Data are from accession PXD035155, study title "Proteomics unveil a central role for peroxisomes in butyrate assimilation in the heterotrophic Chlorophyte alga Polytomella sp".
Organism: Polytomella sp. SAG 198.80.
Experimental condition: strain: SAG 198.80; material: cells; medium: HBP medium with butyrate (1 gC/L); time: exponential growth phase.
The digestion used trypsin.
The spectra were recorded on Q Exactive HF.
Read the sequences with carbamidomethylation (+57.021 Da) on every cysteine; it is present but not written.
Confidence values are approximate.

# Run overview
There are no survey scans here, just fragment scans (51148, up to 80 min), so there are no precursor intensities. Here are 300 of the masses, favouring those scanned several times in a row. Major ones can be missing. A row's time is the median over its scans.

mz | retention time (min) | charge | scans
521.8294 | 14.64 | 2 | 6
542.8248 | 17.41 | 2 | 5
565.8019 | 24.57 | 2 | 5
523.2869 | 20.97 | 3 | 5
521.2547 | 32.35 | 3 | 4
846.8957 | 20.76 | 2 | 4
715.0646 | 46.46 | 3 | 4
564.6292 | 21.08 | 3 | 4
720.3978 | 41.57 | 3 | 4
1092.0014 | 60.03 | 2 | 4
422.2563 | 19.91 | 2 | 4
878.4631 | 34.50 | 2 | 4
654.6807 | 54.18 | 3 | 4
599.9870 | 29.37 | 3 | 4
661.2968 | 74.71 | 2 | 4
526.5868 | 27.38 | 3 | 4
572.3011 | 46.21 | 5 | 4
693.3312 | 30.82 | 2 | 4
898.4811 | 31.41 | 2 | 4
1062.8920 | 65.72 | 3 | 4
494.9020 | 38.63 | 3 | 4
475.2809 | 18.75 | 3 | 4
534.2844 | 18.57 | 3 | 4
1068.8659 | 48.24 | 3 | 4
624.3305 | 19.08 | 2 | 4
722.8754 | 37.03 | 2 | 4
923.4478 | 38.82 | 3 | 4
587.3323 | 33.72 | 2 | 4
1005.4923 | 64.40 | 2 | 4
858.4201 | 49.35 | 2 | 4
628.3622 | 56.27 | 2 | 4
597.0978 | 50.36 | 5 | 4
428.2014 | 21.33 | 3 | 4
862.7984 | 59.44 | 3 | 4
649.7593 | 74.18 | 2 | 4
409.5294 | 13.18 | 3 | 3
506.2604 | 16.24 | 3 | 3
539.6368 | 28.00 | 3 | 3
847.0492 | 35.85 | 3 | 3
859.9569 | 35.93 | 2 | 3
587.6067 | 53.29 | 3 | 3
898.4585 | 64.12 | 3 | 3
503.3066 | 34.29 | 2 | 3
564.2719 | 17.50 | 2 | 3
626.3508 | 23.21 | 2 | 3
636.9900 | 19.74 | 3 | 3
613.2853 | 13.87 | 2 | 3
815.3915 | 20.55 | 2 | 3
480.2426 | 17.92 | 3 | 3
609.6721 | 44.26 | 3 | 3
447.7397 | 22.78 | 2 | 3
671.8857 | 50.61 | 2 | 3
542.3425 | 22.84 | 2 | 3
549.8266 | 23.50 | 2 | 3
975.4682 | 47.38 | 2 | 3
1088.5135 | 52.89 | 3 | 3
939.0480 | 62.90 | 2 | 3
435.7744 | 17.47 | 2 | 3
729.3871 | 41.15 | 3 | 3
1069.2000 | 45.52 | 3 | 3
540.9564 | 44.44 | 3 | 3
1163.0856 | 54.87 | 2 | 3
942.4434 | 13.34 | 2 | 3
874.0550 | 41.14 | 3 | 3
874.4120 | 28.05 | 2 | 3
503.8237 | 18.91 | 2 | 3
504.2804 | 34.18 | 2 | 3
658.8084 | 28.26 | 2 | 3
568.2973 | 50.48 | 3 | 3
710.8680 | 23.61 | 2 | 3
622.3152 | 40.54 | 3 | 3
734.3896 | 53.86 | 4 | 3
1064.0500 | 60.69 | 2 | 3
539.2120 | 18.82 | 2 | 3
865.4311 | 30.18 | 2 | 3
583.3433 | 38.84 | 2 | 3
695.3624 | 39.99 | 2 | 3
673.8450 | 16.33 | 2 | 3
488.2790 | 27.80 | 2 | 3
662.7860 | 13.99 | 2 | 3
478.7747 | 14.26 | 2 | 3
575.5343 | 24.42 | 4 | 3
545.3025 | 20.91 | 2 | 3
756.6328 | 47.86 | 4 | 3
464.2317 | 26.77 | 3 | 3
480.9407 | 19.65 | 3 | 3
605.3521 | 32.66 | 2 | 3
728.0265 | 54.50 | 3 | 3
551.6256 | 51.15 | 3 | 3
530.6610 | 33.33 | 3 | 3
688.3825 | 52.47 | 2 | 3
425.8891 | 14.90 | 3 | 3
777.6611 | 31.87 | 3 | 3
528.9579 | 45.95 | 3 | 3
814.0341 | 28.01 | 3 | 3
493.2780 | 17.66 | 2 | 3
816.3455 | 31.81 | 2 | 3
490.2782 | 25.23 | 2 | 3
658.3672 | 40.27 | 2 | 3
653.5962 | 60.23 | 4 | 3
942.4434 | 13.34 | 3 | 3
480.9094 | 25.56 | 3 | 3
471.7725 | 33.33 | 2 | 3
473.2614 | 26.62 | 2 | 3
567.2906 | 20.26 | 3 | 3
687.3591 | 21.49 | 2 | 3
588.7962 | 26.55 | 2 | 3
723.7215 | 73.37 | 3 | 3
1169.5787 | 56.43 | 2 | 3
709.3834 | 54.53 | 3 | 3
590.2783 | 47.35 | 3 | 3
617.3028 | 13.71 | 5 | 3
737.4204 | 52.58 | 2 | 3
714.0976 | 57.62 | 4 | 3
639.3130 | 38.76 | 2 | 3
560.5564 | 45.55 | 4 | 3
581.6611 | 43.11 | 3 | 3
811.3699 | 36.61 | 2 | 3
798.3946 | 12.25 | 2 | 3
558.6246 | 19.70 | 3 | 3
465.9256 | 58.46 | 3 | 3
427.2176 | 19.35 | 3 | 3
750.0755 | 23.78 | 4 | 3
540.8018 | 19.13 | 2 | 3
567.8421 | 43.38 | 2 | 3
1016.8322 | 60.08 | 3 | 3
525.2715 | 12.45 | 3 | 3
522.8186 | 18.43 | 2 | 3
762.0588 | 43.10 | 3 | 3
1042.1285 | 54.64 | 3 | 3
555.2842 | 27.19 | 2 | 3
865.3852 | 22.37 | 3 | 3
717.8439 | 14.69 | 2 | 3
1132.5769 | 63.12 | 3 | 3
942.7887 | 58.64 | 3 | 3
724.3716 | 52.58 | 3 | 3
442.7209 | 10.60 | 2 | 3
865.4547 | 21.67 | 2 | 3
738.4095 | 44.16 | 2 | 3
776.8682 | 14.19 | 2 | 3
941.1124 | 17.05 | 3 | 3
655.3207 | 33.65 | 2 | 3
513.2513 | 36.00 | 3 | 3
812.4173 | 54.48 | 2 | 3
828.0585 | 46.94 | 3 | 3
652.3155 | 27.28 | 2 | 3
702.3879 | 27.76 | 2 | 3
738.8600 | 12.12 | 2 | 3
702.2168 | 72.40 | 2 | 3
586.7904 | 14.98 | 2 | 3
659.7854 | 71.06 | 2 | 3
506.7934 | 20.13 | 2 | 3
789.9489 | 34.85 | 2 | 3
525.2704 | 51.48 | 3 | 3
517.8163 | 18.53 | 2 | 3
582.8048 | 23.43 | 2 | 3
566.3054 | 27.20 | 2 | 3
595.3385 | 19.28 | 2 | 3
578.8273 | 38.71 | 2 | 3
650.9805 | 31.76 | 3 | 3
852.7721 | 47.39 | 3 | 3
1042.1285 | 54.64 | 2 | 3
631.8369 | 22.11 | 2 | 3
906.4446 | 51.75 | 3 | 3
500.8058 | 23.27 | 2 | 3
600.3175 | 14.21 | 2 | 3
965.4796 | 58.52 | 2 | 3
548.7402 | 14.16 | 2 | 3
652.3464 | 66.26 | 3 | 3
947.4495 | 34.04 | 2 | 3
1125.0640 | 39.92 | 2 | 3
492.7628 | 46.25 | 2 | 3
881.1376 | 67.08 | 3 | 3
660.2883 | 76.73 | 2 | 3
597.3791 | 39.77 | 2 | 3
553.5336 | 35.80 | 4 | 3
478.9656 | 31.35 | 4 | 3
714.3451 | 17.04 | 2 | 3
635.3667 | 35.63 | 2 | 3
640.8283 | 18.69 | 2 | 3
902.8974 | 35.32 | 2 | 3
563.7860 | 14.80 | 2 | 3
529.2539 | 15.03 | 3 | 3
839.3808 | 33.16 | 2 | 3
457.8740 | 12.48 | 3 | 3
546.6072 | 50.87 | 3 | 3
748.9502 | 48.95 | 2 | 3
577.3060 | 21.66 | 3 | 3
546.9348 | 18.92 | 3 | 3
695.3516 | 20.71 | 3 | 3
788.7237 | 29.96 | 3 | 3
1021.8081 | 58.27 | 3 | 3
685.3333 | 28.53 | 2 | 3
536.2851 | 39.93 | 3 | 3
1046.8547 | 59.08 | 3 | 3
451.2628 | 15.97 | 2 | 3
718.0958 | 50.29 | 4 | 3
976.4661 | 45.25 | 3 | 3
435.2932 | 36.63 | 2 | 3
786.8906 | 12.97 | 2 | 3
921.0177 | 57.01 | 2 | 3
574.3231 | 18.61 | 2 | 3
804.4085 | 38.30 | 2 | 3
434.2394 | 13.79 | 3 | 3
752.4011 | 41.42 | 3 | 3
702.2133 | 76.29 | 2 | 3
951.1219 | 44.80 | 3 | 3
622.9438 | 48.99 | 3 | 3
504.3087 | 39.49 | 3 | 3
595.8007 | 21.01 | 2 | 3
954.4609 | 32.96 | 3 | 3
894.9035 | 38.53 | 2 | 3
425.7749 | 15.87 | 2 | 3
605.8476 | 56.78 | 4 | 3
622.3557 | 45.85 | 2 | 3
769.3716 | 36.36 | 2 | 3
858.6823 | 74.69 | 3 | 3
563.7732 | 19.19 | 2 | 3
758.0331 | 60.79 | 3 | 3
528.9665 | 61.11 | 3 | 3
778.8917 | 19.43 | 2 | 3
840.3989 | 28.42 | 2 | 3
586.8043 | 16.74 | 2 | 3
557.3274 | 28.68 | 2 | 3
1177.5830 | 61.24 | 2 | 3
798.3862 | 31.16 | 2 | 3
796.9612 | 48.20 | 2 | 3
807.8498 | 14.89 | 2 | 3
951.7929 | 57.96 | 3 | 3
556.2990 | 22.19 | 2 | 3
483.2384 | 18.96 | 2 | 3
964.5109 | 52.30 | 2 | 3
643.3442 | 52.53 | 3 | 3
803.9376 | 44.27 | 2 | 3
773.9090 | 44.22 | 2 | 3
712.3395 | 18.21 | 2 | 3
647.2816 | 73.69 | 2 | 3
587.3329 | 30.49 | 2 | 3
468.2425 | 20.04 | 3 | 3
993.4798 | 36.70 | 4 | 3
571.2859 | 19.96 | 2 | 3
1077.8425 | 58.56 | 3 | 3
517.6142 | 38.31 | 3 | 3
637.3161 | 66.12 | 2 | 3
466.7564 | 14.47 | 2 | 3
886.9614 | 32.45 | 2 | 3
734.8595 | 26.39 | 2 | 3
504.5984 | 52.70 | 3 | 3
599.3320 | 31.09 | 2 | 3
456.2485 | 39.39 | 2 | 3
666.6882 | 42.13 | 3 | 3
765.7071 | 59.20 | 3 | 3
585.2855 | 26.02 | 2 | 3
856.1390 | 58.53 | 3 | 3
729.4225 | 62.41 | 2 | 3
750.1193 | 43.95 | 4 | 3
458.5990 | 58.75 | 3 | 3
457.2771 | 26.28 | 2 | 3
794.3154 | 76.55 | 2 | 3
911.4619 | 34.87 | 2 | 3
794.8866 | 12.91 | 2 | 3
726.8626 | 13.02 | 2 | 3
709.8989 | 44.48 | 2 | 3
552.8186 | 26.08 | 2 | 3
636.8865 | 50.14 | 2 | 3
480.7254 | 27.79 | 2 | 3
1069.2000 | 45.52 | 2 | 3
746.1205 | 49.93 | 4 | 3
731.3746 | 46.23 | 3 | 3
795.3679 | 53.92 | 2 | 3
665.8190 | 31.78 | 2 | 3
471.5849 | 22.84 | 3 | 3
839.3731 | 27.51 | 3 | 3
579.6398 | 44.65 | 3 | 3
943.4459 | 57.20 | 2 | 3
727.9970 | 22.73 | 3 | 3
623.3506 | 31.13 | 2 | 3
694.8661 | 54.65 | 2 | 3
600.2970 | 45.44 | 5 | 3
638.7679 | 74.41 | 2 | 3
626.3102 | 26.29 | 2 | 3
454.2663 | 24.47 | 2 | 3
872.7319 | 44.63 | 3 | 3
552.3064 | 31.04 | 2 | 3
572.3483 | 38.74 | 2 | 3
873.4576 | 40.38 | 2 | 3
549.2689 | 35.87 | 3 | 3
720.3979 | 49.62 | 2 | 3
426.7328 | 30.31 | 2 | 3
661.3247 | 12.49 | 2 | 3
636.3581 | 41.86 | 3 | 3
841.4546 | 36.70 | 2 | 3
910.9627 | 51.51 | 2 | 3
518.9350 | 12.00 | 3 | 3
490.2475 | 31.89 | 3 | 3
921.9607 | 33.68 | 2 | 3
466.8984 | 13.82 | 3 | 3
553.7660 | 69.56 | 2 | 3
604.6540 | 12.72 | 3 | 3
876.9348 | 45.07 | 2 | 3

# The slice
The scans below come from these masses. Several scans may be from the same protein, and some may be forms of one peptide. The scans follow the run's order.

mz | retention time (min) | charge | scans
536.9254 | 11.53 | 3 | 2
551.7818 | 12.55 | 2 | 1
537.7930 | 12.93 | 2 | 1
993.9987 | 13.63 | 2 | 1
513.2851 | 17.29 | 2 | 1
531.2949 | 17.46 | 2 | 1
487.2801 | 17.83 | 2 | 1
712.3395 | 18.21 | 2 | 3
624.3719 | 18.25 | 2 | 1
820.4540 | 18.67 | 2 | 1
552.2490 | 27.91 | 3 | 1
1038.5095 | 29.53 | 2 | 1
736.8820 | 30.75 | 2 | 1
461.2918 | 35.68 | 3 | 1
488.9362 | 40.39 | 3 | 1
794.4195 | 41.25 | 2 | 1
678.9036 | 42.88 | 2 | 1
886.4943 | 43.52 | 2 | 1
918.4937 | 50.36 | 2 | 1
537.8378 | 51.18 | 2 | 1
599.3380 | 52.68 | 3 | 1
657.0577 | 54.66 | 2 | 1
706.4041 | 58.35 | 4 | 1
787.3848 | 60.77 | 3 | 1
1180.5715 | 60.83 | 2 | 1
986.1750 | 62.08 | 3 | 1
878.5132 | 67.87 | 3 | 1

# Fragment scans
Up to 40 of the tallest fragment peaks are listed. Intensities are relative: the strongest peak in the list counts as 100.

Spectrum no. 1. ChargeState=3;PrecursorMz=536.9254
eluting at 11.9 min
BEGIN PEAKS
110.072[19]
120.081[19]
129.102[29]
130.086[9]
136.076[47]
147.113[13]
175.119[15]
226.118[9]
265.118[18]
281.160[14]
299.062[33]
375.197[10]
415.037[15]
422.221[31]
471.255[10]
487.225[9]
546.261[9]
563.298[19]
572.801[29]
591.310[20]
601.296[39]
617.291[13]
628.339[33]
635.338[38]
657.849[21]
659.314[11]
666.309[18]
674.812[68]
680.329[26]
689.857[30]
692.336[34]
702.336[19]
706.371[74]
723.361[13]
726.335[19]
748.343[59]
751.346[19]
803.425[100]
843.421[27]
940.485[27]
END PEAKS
Ion assignments:
* 147.113 = y1 +K
* 706.371 = y7
* 803.425 = y8 +P
* 940.485 = y9 +H
* 723.361 = y13(2+)
* 674.812 = b12(2+)
* 129.102 = y1-18
* 130.086 = y1-17
* 265.118 = a2
* 110.072 = imm H
* 136.076 = imm Y
Top hit: YENYVHPSSTIGNK - 90%
Protein: EIF2B subunit epsilon/gamma LbH domain-containing protein (PPAR00522_LOCUS20257, A0A7S0VKK6, Polytomella parva)

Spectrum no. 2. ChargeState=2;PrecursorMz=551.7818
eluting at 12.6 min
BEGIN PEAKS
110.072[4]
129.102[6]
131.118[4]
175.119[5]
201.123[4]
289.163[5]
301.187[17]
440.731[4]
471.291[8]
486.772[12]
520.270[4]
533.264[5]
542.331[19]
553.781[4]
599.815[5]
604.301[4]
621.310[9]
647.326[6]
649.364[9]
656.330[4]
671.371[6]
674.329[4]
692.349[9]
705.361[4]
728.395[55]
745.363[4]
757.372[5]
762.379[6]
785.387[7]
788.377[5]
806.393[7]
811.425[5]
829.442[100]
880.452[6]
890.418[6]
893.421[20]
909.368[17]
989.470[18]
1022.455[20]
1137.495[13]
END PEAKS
Ion assignments:
* 301.187 = y3 +GPK
* 471.291 = y5 +GI
* 542.331 = y6 +A
* 671.371 = y7 +E
* 728.395 = y8 +G
* 829.442 = y9 +T
* 989.470 = y10 +C
* 129.102 = y1-18
* 811.425 = y9-18
Top hit: LCTGEAGIGPK - 99%
Protein: Peptidyl-prolyl cis-trans isomerase (PPAR00522_LOCUS15291, A0A7S0V5V1, Polytomella parva)

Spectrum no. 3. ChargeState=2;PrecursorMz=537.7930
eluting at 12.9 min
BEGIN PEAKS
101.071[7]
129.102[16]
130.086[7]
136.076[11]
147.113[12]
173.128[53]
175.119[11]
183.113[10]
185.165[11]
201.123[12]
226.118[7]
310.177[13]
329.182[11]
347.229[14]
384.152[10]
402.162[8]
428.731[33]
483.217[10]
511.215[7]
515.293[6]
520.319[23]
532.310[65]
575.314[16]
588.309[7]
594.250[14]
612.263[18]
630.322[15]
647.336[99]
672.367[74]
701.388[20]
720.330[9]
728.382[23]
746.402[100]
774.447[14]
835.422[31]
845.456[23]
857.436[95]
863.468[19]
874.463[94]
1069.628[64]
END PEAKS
Ion assignments:
* 147.113 = y1 +K
* 347.229 = y3 +TV
* 532.310 = y5 +GQ
* 647.336 = y6 +D
* 746.402 = y7 +V
* 874.463 = y8 +Q
* 201.123 = b2 +SI
* 329.182 = b3 +Q
* 129.102 = y1-18
* 130.086 = y1-17
* 857.436 = y8-17
* 428.731 = y8-18(2+)
* 183.113 = b2-18
* 173.128 = a2
* 402.162 = int. DGQT
* 101.071 = imm Q
Top hit: SIQVDGQTVK - 99%
Protein: Uncharacterized protein (PPAR00522_LOCUS6464, A0A7S0YH17, Polytomella parva)

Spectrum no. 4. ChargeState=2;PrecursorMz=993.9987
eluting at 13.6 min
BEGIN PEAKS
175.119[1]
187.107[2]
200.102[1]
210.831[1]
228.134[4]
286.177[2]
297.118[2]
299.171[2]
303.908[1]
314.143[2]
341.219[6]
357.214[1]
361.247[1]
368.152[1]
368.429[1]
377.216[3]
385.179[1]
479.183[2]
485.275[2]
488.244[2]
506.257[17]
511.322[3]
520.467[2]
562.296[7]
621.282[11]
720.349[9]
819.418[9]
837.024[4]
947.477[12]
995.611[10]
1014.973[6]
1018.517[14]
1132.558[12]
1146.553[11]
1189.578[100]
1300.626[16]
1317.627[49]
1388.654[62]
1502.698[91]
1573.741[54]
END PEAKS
Ion assignments:
* 175.119 = y1 +R
* 377.216 = y3 +TT
* 506.257 = y4 +E
* 621.282 = y5 +D
* 720.349 = y6 +V
* 819.418 = y7 +V
* 947.477 = y8 +Q
* 1018.517 = y9 +A
* 1132.558 = y10 +N
* 1189.578 = y11 +G
* 1317.627 = y12 +Q
* 1388.654 = y13 +A
* 1502.698 = y14 +N
* 1573.741 = y15 +A
* 187.107 = b2 +SV
* 286.177 = b3 +V
* 485.275 = b5 +QA
* 488.244 = y4-18
* 1300.626 = y12-17
* 200.102 = int. QA
* 228.134 = int. VQ
* 299.171 = int. VQA
* 314.143 = int. QAN
Top hit: SVVQANAQGNAQVVDETTR - 99%
Protein: FAD-binding FR-type domain-containing protein (PPAR00522_LOCUS19663, A0A7S0VKP8, Polytomella parva)

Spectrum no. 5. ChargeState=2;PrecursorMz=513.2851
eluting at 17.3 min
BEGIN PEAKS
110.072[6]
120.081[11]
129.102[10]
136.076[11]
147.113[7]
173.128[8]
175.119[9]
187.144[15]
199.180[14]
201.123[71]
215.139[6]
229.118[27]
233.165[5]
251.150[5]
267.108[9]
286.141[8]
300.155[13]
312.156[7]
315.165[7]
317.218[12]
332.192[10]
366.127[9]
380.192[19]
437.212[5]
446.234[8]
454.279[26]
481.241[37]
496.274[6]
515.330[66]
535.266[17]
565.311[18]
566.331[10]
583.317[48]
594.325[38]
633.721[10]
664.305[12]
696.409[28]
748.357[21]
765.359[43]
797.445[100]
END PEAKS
Ion assignments:
* 147.113 = y1 +K
* 317.218 = y3 +LG
* 454.279 = y4 +H
* 583.317 = y5 +E
* 696.409 = y6 +I
* 797.445 = y7 +T
* 229.118 = b2 +DI
* 129.102 = y1-18
* 565.311 = y5-18
* 312.156 = b3-18
* 201.123 = a2
* 187.144 = int. IT-28
* 215.139 = int. IT
* 251.150 = int. HL
* 267.108 = int. EH
* 380.192 = int. IEH
* 437.212 = int. EHLG
* 481.241 = int. TIEH
* 110.072 = imm H
Top hit: DITIEHLGK - 99%
Protein: Uncharacterized protein (PPAR00522_LOCUS6461, A0A7S0URQ0, Polytomella parva)

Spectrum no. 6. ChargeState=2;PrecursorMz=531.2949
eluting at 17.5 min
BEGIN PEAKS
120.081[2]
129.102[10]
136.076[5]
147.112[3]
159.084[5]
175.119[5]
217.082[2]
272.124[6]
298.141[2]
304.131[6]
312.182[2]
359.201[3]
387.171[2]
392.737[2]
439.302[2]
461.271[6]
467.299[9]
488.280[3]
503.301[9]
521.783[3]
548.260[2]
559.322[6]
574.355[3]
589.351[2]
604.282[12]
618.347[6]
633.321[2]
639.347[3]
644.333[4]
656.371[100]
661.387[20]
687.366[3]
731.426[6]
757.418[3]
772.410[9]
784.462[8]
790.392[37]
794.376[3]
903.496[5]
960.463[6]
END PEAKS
Ion assignments:
* 147.112 = y1 +K
* 461.271 = y5
* 574.355 = y6 +I
* 661.387 = y7 +S
* 129.102 = y1-18
* 772.410 = y8-18
Top hit: SAIESIGSVAK - 90%
Protein: FAD-binding FR-type domain-containing protein (PPAR00522_LOCUS19663, A0A7S0VKP8, Polytomella parva)

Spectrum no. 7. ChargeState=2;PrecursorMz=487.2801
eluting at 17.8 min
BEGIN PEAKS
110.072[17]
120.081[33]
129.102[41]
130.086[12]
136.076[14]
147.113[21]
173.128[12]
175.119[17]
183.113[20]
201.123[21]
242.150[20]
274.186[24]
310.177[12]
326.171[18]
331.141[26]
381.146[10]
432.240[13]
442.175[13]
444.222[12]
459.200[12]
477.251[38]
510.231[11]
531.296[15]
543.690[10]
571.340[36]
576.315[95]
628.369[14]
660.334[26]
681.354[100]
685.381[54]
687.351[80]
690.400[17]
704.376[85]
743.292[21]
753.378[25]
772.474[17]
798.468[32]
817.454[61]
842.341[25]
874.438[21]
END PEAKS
Ion assignments:
* 147.113 = y1 +K
* 477.251 = y4 +CAV
* 576.315 = y5 +V
* 704.376 = y6 +Q
* 817.454 = y7 +L
* 130.086 = y1-17
* 687.351 = y6-17
* 129.102 = a2
* 331.141 = int. VCA
* 459.200 = int. QVCA
Top hit: GVLQVCAVK - 99%
Protein: Uncharacterized protein (PPAR00522_LOCUS17407, A0A7S0VAL2, Polytomella parva)

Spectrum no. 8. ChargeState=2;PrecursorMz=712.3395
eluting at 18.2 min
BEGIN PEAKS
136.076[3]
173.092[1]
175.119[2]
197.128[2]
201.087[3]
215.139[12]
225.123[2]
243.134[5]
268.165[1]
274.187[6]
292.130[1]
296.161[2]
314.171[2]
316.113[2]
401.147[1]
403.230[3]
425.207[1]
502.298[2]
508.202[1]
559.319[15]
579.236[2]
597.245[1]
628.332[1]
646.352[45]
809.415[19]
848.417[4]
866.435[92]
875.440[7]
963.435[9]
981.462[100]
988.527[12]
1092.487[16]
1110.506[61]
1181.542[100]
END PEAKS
Ion assignments: nothing assigned
Top hit: no peptide assigned

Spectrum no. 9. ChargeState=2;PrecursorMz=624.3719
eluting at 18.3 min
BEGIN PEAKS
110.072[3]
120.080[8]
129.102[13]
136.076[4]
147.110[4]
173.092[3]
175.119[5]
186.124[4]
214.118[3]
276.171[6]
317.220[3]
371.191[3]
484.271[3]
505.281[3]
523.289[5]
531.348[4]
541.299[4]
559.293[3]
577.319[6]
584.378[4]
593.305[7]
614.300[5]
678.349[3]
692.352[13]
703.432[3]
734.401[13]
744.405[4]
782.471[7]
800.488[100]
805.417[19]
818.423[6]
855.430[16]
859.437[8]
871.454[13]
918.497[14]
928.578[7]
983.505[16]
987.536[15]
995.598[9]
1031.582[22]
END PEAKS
Ion assignments:
* 147.110 = y1 +K
* 317.220 = y3 +GI
* 531.348 = y5 +TI
* 703.432 = y7 +TA
* 800.488 = y8 +P
* 928.578 = y9 +K
* 173.092 = b2 +TA
* 129.102 = y1-18
* 584.378 = y6-18
* 782.471 = y8-18
* 371.191 = int. PTAT
* 541.299 = int. PTATIG
* 120.080 = imm F
Top hit: TAFKPTATIGIK - 99%
Protein: Chorismate synthase (PPAR00522_LOCUS17488, A0A7S0VEP0, Polytomella parva)

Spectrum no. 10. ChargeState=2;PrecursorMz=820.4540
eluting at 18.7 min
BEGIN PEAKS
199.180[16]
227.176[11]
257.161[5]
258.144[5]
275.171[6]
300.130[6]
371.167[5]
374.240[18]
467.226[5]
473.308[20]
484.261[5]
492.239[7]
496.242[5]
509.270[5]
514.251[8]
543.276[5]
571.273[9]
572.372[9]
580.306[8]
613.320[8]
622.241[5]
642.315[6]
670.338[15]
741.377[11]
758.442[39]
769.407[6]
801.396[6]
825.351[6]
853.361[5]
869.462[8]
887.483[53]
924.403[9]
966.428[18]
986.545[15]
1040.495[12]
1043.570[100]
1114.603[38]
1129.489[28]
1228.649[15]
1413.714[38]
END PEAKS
Ion assignments:
* 275.171 = y2 +QK
* 374.240 = y3 +V
* 473.308 = y4 +V
* 572.372 = y5 +V
* 758.442 = y7 +GE
* 887.483 = y8 +E
* 986.545 = y9 +V
* 1043.570 = y10 +G
* 1114.603 = y11 +A
* 1228.649 = y12 +N
* 1413.714 = y14 +AN
* 227.176 = b2 +II
* 257.161 = y2-18
* 258.144 = y2-17
* 869.462 = y8-18
* 509.270 = b5-17
* 580.306 = b6-17
* 199.180 = a2
* 300.130 = int. ANN
* 371.167 = int. ANNA
Top hit: IIANNAGVEGEVVVQK - 99%
Protein: Uncharacterized protein (PPAR00522_LOCUS17407, A0A7S0VAL2, Polytomella parva)

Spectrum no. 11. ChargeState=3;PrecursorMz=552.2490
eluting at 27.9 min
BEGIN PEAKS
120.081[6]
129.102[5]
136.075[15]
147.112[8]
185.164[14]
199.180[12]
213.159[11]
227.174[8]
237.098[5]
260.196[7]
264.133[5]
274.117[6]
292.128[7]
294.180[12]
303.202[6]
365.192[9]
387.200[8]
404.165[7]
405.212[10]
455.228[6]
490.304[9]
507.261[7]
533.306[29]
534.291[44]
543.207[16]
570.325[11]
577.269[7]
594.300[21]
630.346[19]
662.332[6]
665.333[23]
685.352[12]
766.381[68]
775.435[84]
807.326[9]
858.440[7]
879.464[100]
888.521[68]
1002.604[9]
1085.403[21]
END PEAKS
Ion assignments:
* 147.112 = y1 +K
* 294.180 = y2 +F
* 570.325 = y4 +YL
* 685.352 = y5 +D
* 237.098 = b2 +[Acetyl]-GH
* 365.192 = b3 +K
* 577.269 = b5 +PD
* 807.326 = b7 +DD
* 404.165 = b7(2+)
* 1085.403 = b9 +YD
* 543.207 = b9(2+)
* 129.102 = y1-18
* 120.081 = imm F
* 136.075 = imm Y
Top hit: [Acetyl]-GHKPDDDYDYLFK - 99%
Protein: Uncharacterized protein (PPAR00522_LOCUS6464, A0A7S0YH17, Polytomella parva)

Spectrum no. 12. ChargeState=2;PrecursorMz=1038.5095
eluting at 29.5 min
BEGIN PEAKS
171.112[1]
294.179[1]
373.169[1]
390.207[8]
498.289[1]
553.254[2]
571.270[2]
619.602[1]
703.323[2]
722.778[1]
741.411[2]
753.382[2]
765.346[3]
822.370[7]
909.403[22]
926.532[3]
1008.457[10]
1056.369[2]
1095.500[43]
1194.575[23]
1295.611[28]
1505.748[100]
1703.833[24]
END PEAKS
Ion assignments:
* 390.207 = y4
* 765.346 = y7 +PYD
* 822.370 = y8 +G
* 909.403 = y9 +S
* 1008.457 = y10 +V
* 1095.500 = y11 +S
* 1194.575 = y12 +V
* 1295.611 = y13 +T
* 1505.748 = y15 +PL
* 753.382 = y15(2+)
* 1703.833 = y17 +PT
* 171.112 = b2 +VA
* 373.169 = b4 +SD
* 571.270 = b6 +PT
* 553.254 = b6-18
* 498.289 = int. PLTVS
Top hit: VASDPTPLTVSVSGPYDGSAR - 99%
Protein: FAD-binding FR-type domain-containing protein (PPAR00522_LOCUS19663, A0A7S0VKP8, Polytomella parva)

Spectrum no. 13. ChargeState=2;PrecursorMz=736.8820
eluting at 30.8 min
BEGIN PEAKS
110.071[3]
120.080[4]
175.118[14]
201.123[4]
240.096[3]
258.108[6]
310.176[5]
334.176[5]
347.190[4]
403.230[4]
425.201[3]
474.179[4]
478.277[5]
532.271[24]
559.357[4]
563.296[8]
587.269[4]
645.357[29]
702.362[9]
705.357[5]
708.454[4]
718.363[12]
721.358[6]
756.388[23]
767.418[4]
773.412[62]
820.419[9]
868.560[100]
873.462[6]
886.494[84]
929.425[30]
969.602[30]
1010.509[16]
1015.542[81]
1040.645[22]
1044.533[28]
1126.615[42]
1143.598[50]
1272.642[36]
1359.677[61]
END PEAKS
Ion assignments:
* 175.118 = y1 +R
* 403.230 = y3 +LD
* 532.271 = y4 +E
* 645.357 = y5 +I
* 773.412 = y6 +Q
* 886.494 = y7 +I
* 1015.542 = y8 +E
* 1143.598 = y9 +Q
* 1272.642 = y10 +E
* 1359.677 = y11 +S
* 201.123 = b2 +IS
* 587.269 = b5 +EQE
* 756.388 = y6-17
* 563.296 = y9-18(2+)
* 240.096 = int. EQ-18
* 258.108 = int. EQ
* 474.179 = int. SEQE
Top hit: ISEQEIQIELDR - 99%
Protein: Chorismate synthase (PPAR00522_LOCUS17488, A0A7S0VEP0, Polytomella parva)

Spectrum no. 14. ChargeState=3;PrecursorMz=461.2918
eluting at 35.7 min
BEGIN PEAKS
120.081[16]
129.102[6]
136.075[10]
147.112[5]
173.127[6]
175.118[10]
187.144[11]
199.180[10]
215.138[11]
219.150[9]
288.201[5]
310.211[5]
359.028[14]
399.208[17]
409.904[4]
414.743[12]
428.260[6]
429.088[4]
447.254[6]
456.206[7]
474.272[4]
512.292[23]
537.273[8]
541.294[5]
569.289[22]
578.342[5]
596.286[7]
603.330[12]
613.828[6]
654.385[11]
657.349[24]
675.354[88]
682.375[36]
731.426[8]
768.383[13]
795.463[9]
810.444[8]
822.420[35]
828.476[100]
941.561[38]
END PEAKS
Ion assignments:
* 147.112 = y1 +K
* 187.144 = y3(2+) +IL
* 603.330 = y5 +DD
* 731.426 = y6 +K
* 828.476 = y7 +P
* 414.743 = y7(2+)
* 941.561 = y8 +L
* 578.342 = y10(2+) +TI
* 129.102 = y1-18
* 310.211 = b3-18
* 199.180 = a2
* 456.206 = int. PKDD
* 569.289 = int. PKDDI
* 682.375 = int. PKDDIL
Top hit: ILTILPKDDILK - 99%
Protein: Mitochondrial ribosomal protein S16 (PPAR00522_LOCUS285, A0A7S0UIM7, Polytomella parva)

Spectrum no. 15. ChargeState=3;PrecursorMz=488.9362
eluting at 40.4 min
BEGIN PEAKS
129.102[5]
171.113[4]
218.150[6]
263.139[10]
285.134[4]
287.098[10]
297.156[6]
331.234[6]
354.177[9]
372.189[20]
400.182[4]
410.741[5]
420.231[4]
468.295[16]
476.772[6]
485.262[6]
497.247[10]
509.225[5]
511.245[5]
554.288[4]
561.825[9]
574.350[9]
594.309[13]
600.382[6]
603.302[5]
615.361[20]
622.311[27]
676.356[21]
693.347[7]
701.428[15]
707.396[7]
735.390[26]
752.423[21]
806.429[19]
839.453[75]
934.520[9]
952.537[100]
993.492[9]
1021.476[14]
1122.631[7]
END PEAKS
Ion assignments: nothing assigned
Top hit: unknown

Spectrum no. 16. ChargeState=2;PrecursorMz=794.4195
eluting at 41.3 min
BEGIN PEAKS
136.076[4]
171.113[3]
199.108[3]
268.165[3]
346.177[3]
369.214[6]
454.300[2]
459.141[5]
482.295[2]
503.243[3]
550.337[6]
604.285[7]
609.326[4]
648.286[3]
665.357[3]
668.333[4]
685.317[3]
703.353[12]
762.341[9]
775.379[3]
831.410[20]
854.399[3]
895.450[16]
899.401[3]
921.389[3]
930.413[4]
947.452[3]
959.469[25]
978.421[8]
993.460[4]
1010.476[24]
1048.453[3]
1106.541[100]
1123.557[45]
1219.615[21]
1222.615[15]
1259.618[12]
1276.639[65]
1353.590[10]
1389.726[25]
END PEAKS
Ion assignments:
* 503.243 = y4
* 604.285 = y5 +T
* 703.353 = y6 +V
* 831.410 = y7 +Q
* 959.469 = y8 +Q
* 1106.541 = y9 +F
* 1219.615 = y10 +I
* 1276.639 = y11 +G
* 1389.726 = y12 +L
* 199.108 = b2 +TP
* 369.214 = b4 +LG
* 482.295 = b5 +I
* 1259.618 = y11-17
* 171.113 = a2
* 454.300 = a5
* 268.165 = int. PLG
Top hit: TPLGIFQQVTACPR - 99%
Protein: Uncharacterized protein (PPAR00522_LOCUS6461, A0A7S0URQ0, Polytomella parva)

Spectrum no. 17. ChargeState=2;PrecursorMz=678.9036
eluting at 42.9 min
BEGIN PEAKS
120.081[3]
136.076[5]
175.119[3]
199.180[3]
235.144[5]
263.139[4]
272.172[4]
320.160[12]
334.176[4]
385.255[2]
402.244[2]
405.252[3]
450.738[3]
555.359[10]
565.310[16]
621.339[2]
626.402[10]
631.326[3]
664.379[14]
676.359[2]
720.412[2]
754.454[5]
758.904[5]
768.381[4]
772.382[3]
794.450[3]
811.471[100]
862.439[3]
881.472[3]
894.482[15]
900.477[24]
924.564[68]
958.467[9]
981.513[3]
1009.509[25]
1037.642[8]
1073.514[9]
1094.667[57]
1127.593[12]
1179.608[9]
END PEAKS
Ion assignments:
* 175.119 = y1 +R
* 272.172 = y2 +P
* 385.255 = y3 +L
* 555.359 = y5 +GI
* 626.402 = y6 +A
* 754.454 = y7 +Q
* 811.471 = y8 +G
* 924.564 = y9 +L
* 1037.642 = y10 +L
* 1094.667 = y11 +G
* 263.139 = b2 +VY
* 320.160 = b3 +G
* 794.450 = y8-17
* 235.144 = a2
* 334.176 = int. YGL
* 136.076 = imm Y
Top hit: VYGLLGQAGILPR - 99%
Protein: Mitochondrial ribosomal protein S16 (PPAR00522_LOCUS285, A0A7S0UIM7, Polytomella parva)
Probably mixed in: LGLDM[Oxidation]FVYQVR (2+), giving y3 402.244, y4 565.310, y5 664.379, y8 1073.514

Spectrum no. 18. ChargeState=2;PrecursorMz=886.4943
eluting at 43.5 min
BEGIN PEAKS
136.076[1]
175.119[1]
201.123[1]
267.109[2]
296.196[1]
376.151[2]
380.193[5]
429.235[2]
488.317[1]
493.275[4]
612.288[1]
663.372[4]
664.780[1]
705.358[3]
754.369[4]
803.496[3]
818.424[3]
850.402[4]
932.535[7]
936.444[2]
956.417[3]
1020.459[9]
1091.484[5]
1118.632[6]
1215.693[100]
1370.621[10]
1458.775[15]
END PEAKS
Ion assignments:
* 175.119 = y1 +R
* 488.317 = y4 +SIL
* 803.496 = y7 +TTI
* 932.535 = y8 +E
* 1118.632 = y10 +SV
* 1215.693 = y11 +P
* 1458.775 = y13 +DQ
* 201.123 = b2 +VT
* 429.235 = b4 +ID
* 663.372 = y12-18(2+)
* 296.196 = b3-18
Top hit: VTIDQPSVETTISILR - 99%
Protein: AAA+ ATPase domain-containing protein (PPAR00522_LOCUS14052, A0A7S0V7E5, Polytomella parva)

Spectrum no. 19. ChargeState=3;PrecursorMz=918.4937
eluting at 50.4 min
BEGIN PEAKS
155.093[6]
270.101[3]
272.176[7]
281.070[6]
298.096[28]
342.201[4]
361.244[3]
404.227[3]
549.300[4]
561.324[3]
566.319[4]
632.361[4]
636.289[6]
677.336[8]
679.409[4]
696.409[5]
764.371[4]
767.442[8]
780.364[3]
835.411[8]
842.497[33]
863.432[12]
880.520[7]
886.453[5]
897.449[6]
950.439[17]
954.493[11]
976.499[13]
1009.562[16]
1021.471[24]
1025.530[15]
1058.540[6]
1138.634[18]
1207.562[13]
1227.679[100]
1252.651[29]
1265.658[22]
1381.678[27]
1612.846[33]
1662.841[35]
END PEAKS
Ion assignments: nothing assigned
Top hit: unidentified

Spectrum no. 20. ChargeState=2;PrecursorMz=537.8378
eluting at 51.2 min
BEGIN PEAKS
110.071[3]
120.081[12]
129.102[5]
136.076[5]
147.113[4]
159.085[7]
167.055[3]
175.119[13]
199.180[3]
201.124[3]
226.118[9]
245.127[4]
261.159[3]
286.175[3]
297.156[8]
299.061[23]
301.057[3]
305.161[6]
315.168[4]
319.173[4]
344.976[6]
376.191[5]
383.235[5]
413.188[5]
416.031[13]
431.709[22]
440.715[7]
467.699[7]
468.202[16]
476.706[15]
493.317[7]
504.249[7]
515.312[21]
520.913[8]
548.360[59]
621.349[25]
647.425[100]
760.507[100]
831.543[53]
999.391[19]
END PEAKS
Ion assignments:
* 175.119 = y1 +R
* 548.360 = y4 +LLF
* 647.425 = y5 +V
* 760.507 = y6 +L
* 831.543 = y7 +A
* 315.168 = b4
* 305.161 = y2-17
* 493.317 = y9-18(2+)
* 226.118 = b3-18
* 297.156 = b4-18
* 261.159 = int. LF
* 286.175 = int. TAL
* 120.081 = imm F
Top hit: AATALVLLFR - 98%
Protein: Uncharacterized protein (PPAR00522_LOCUS12321, A0A7S0YHE1, Polytomella parva)

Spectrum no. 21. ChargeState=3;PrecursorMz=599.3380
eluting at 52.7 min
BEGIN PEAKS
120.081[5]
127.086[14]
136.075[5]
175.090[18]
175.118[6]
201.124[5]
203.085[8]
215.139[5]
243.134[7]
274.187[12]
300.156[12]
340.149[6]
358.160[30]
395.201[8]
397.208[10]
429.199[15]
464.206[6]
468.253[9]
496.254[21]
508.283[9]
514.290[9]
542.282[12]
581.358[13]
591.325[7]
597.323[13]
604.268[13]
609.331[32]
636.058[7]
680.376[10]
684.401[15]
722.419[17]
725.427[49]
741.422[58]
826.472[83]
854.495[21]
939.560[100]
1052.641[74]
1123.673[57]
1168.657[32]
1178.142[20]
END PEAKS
Ion assignments:
* 725.427 = y7
* 826.472 = y8 +T
* 939.560 = y9 +L
* 1052.641 = y10 +I
* 1123.673 = y11 +A
* 203.085 = b2 +AM
* 201.124 = y2-17
* 175.090 = a2
* 215.139 = int. LT
* 243.134 = int. LE
* 300.156 = int. DIA
* 340.149 = int. LED-18
* 358.160 = int. LED
* 395.201 = int. GSHL
* 429.199 = int. EDIA
Top hit: AMLEDIAILTGSHLIAK - 90%
Protein: Uncharacterized protein (PPAR00522_LOCUS17407, A0A7S0VAL2, Polytomella parva)

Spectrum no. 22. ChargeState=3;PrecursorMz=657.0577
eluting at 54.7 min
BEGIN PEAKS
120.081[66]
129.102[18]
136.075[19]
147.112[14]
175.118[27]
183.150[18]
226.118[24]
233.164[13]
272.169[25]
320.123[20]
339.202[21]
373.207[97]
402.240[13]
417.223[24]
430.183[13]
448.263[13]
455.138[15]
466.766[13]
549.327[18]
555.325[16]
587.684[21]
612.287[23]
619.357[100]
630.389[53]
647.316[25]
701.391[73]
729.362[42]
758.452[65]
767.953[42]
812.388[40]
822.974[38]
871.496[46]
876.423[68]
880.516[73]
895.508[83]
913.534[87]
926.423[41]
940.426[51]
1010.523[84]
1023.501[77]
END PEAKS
Ion assignments:
* 175.118 = y1 +R
* 630.389 = y5
* 758.452 = y6 +Q
* 895.508 = y7 +H
* 448.263 = y7(2+)
* 1010.523 = y8 +D
* 619.357 = y16(3+)
* 822.974 = y14-17(2+)
* 871.496 = y15-17(2+)
* 183.150 = a2
* 339.202 = int. PQL
Top hit: LPPQLLALLDHQTLQLR - 90%
Protein: Uncharacterized protein (PPAR00522_LOCUS12321, A0A7S0YHE1, Polytomella parva)

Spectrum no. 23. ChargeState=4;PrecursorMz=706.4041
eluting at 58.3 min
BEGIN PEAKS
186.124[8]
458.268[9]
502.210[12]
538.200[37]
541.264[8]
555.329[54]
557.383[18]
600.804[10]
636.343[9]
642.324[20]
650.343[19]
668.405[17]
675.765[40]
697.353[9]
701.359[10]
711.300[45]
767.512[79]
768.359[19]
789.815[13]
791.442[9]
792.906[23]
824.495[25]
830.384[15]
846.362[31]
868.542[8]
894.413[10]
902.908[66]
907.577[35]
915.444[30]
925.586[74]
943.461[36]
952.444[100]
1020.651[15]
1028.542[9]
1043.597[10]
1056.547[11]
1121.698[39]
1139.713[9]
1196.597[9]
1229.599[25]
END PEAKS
Ion assignments:
* 557.383 = y5
* 767.512 = y7 +PI
* 925.586 = y9 +GT
* 1139.713 = y11 +TL
* 502.210 = b4
* 701.359 = b6 +KA
* 830.384 = b7 +E
* 943.461 = b8 +I
* 1056.547 = b9 +L
* 600.804 = b11(2+) +SG
* 650.343 = b12(2+) +V
* 792.906 = b15(2+) +LDG
* 1028.542 = b20(2+)
* 907.577 = y9-18
* 1020.651 = y10-18
* 1121.698 = y11-18
Top hit: KEEDKAEILSGVLDGVTLGTPIAIVVR - 90%
Protein: Chorismate synthase (PPAR00522_LOCUS17488, A0A7S0VEP0, Polytomella parva)

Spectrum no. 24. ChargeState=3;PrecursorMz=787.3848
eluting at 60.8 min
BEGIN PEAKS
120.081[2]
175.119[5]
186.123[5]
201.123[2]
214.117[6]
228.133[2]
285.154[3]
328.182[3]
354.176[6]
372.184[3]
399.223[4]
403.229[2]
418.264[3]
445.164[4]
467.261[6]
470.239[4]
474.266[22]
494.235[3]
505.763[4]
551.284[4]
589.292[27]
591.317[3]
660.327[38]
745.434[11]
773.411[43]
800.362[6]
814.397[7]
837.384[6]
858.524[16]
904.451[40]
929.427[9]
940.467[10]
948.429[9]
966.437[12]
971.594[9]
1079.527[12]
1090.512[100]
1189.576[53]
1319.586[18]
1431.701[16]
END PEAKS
Ion assignments:
* 175.119 = y1 +R
* 403.229 = y3 +ID
* 474.266 = y4 +A
* 589.292 = y5 +D
* 660.327 = y6 +A
* 773.411 = y7 +I
* 904.451 = y8 +M
* 1090.512 = y10 +GE
* 1189.576 = y11 +V
* 1431.701 = y13 +LE
* 214.117 = b2 +NV
* 285.154 = b3 +A
* 372.184 = b4 +S
* 814.397 = b9
* 929.427 = b10 +D
* 354.176 = b4-18
* 467.261 = b5-18
* 186.123 = a2
* 201.123 = int. SI
* 399.223 = int. LEVG
Top hit: NVASISAGNDLEVGEMIADAIDR - 99%
Protein: Uncharacterized protein (PPAR00522_LOCUS17407, A0A7S0VAL2, Polytomella parva)

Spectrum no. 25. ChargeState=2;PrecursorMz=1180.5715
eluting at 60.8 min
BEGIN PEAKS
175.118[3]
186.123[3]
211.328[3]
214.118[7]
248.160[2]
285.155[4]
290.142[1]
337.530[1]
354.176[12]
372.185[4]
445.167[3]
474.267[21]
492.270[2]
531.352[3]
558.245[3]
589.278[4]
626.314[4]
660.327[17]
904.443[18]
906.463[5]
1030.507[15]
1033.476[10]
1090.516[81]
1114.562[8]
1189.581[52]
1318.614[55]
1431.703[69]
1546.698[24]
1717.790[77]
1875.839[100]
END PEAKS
The same neutral mass as scan 24, at another charge and at about the same time. Recurring here: that scan's b4, y1, y4, y6, y8, y10, y11 and y13.
Ion assignments:
* 175.118 = y1 +R
* 290.142 = y2 +D
* 474.267 = y4 +AI
* 660.327 = y6 +AD
* 904.443 = y8 +MI
* 1033.476 = y9 +E
* 1090.516 = y10 +G
* 1189.581 = y11 +V
* 1318.614 = y12 +E
* 1431.703 = y13 +L
* 1717.790 = y16 +GND
* 1875.839 = y18 +SA
* 214.118 = b2 +NV
* 285.155 = b3 +A
* 372.185 = b4 +S
* 1114.562 = y22-18(2+)
* 354.176 = b4-18
* 626.314 = b7-17
* 186.123 = a2
Top hit: NVASISAGNDLEVGEMIADAIDR - 99%
Protein: Uncharacterized protein (PPAR00522_LOCUS17407, A0A7S0VAL2, Polytomella parva)

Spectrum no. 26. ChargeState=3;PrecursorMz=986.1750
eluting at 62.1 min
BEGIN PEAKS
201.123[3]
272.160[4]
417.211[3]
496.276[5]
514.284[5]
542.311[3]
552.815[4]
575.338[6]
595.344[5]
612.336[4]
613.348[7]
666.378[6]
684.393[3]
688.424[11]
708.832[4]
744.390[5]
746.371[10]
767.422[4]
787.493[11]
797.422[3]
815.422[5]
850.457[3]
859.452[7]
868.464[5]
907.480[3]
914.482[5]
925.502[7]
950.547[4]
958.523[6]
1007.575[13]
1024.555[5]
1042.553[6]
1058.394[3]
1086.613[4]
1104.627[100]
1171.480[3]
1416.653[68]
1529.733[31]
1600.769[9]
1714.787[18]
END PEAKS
Ion assignments:
* 496.276 = b5
* 595.344 = b6 +V
* 859.452 = b8 +YT
* 958.523 = b9 +V
* 201.123 = a2
Top hit: IDIGPVYTVNPQERLKYGSYFGPDAR at M+1 - 25% or ALLSQNITFSCTSTKRPVSVSSCGSLR - 10% or something else - 65%
More than one sequence is compatible with the scan.
Protein: DNA primase (PPAR00522_LOCUS5561, A0A7S0UQK9, Polytomella parva), if the peptide is right

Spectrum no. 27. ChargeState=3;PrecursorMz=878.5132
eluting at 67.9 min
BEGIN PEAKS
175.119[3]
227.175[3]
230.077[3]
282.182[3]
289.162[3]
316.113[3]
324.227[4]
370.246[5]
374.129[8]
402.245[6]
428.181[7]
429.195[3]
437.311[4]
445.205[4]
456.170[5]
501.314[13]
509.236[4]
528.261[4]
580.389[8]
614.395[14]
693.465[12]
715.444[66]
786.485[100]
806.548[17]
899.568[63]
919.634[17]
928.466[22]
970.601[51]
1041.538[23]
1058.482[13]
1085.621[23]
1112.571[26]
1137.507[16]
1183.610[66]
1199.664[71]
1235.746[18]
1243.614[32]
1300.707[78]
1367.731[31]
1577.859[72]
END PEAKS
Ion assignments:
* 175.119 = y1 +R
* 289.162 = y2 +N
* 402.245 = y3 +I
* 501.314 = y4 +V
* 614.395 = y5 +L
* 715.444 = y6 +T
* 786.485 = y7 +A
* 899.568 = y8 +L
* 970.601 = y9 +A
* 1085.621 = y10 +D
* 1199.664 = y11 +N
* 1300.707 = y12 +T
* 370.246 = b3 +LKQ
* 580.389 = b5 +PL
* 693.465 = b6 +L
* 806.548 = b7 +I
* 919.634 = b8 +I
* 282.182 = b5-17(2+)
* 227.175 = int. LL
* 230.077 = int. ND
* 316.113 = int. AED
* 324.227 = int. PLL
* 429.195 = int. IAED
* 437.311 = int. PLLI
Top hit: LKQPLLIIAEDVTNDALATLVINR - 99%
Protein: Uncharacterized protein (PPAR00522_LOCUS17407, A0A7S0VAL2, Polytomella parva)

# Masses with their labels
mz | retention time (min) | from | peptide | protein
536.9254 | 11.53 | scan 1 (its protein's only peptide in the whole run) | YENYVHPSSTIGNK | EIF2B subunit epsilon/gamma LbH domain-containing protein (A0A7S0VKK6) (rests on one peptide)
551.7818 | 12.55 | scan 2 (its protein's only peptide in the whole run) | LCTGEAGIGPK | Peptidyl-prolyl cis-trans isomerase (A0A7S0V5V1) (rests on one peptide)
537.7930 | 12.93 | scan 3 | SIQVDGQTVK | Uncharacterized protein (A0A7S0YH17)
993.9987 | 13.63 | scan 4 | SVVQANAQGNAQVVDETTR | FAD-binding FR-type domain-containing protein (A0A7S0VKP8)
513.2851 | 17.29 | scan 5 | DITIEHLGK | Uncharacterized protein (A0A7S0URQ0)
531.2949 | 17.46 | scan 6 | SAIESIGSVAK | FAD-binding FR-type domain-containing protein (A0A7S0VKP8)
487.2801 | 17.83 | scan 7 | GVLQVCAVK | Uncharacterized protein (A0A7S0VAL2)
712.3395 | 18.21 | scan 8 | no label | -
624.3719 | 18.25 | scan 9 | TAFKPTATIGIK | Chorismate synthase (A0A7S0VEP0)
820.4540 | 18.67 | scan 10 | IIANNAGVEGEVVVQK | Uncharacterized protein (A0A7S0VAL2)
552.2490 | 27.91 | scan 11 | [Acetyl]-GHKPDDDYDYLFK | Uncharacterized protein (A0A7S0YH17)
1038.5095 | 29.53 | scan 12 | VASDPTPLTVSVSGPYDGSAR | FAD-binding FR-type domain-containing protein (A0A7S0VKP8)
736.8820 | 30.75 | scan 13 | ISEQEIQIELDR | Chorismate synthase (A0A7S0VEP0)
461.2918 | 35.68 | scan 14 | ILTILPKDDILK | Mitochondrial ribosomal protein S16 (A0A7S0UIM7)
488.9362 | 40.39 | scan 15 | no label | -
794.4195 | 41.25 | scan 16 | TPLGIFQQVTACPR | Uncharacterized protein (A0A7S0URQ0)
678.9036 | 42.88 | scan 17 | VYGLLGQAGILPR | Mitochondrial ribosomal protein S16 (A0A7S0UIM7)
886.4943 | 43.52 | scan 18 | VTIDQPSVETTISILR | AAA+ ATPase domain-containing protein (A0A7S0V7E5)
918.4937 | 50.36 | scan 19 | no label | -
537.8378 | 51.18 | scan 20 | AATALVLLFR | Uncharacterized protein (A0A7S0YHE1)
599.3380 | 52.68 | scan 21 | AMLEDIAILTGSHLIAK | Uncharacterized protein (A0A7S0VAL2)
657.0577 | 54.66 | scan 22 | LPPQLLALLDHQTLQLR | Uncharacterized protein (A0A7S0YHE1)
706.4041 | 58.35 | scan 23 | KEEDKAEILSGVLDGVTLGTPIAIVVR | Chorismate synthase (A0A7S0VEP0)
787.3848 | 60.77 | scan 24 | NVASISAGNDLEVGEMIADAIDR | Uncharacterized protein (A0A7S0VAL2)
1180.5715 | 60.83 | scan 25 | NVASISAGNDLEVGEMIADAIDR | Uncharacterized protein (A0A7S0VAL2)
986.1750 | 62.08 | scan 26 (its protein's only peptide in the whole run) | IDIGPVYTVNPQERLKYGSYFGPDAR at M+1 (only a guess) | DNA primase (A0A7S0UQK9), if the peptide is right (rests on one peptide)
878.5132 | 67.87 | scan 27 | LKQPLLIIAEDVTNDALATLVINR | Uncharacterized protein (A0A7S0VAL2)

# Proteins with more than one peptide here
- Scans 3 and 11: 2 peptides of Uncharacterized protein (PPAR00522_LOCUS6464, A0A7S0YH17, Polytomella parva). These scans cover residues 2-14 and 53-62 of its 215 residues.
- Scans 4, 6 and 12: 3 peptides of FAD-binding FR-type domain-containing protein (PPAR00522_LOCUS19663, A0A7S0VKP8, Polytomella parva). These scans cover residues 184-194, 600-620 and 720-738 of its 971 residues.
- Scans 5 and 16: 2 peptides of Uncharacterized protein (PPAR00522_LOCUS6461, A0A7S0URQ0, Polytomella parva). These scans cover residues 200-208 and 241-254 of its 431 residues.
- Scans 7, 10, 21, 24, 25 and 27: 5 peptides of Uncharacterized protein (PPAR00522_LOCUS17407, A0A7S0VAL2, Polytomella parva). These scans cover residues 170-192, 267-290, 293-301, 311-327 and 480-495 of its 580 residues.
- Scans 9, 13 and 23: 3 peptides of Chorismate synthase (PPAR00522_LOCUS17488, A0A7S0VEP0, Polytomella parva). These scans cover residues 64-75, 88-114 and 328-339 of its 401 residues.
- Scans 14 and 17: 2 peptides of Mitochondrial ribosomal protein S16 (PPAR00522_LOCUS285, A0A7S0UIM7, Polytomella parva). These scans cover residues 4-15 and 85-97 of its 122 residues.
- Scans 20 and 22: 2 peptides of Uncharacterized protein (PPAR00522_LOCUS12321, A0A7S0YHE1, Polytomella parva). These scans cover residues 159-175 and 178-187 of its 253 residues.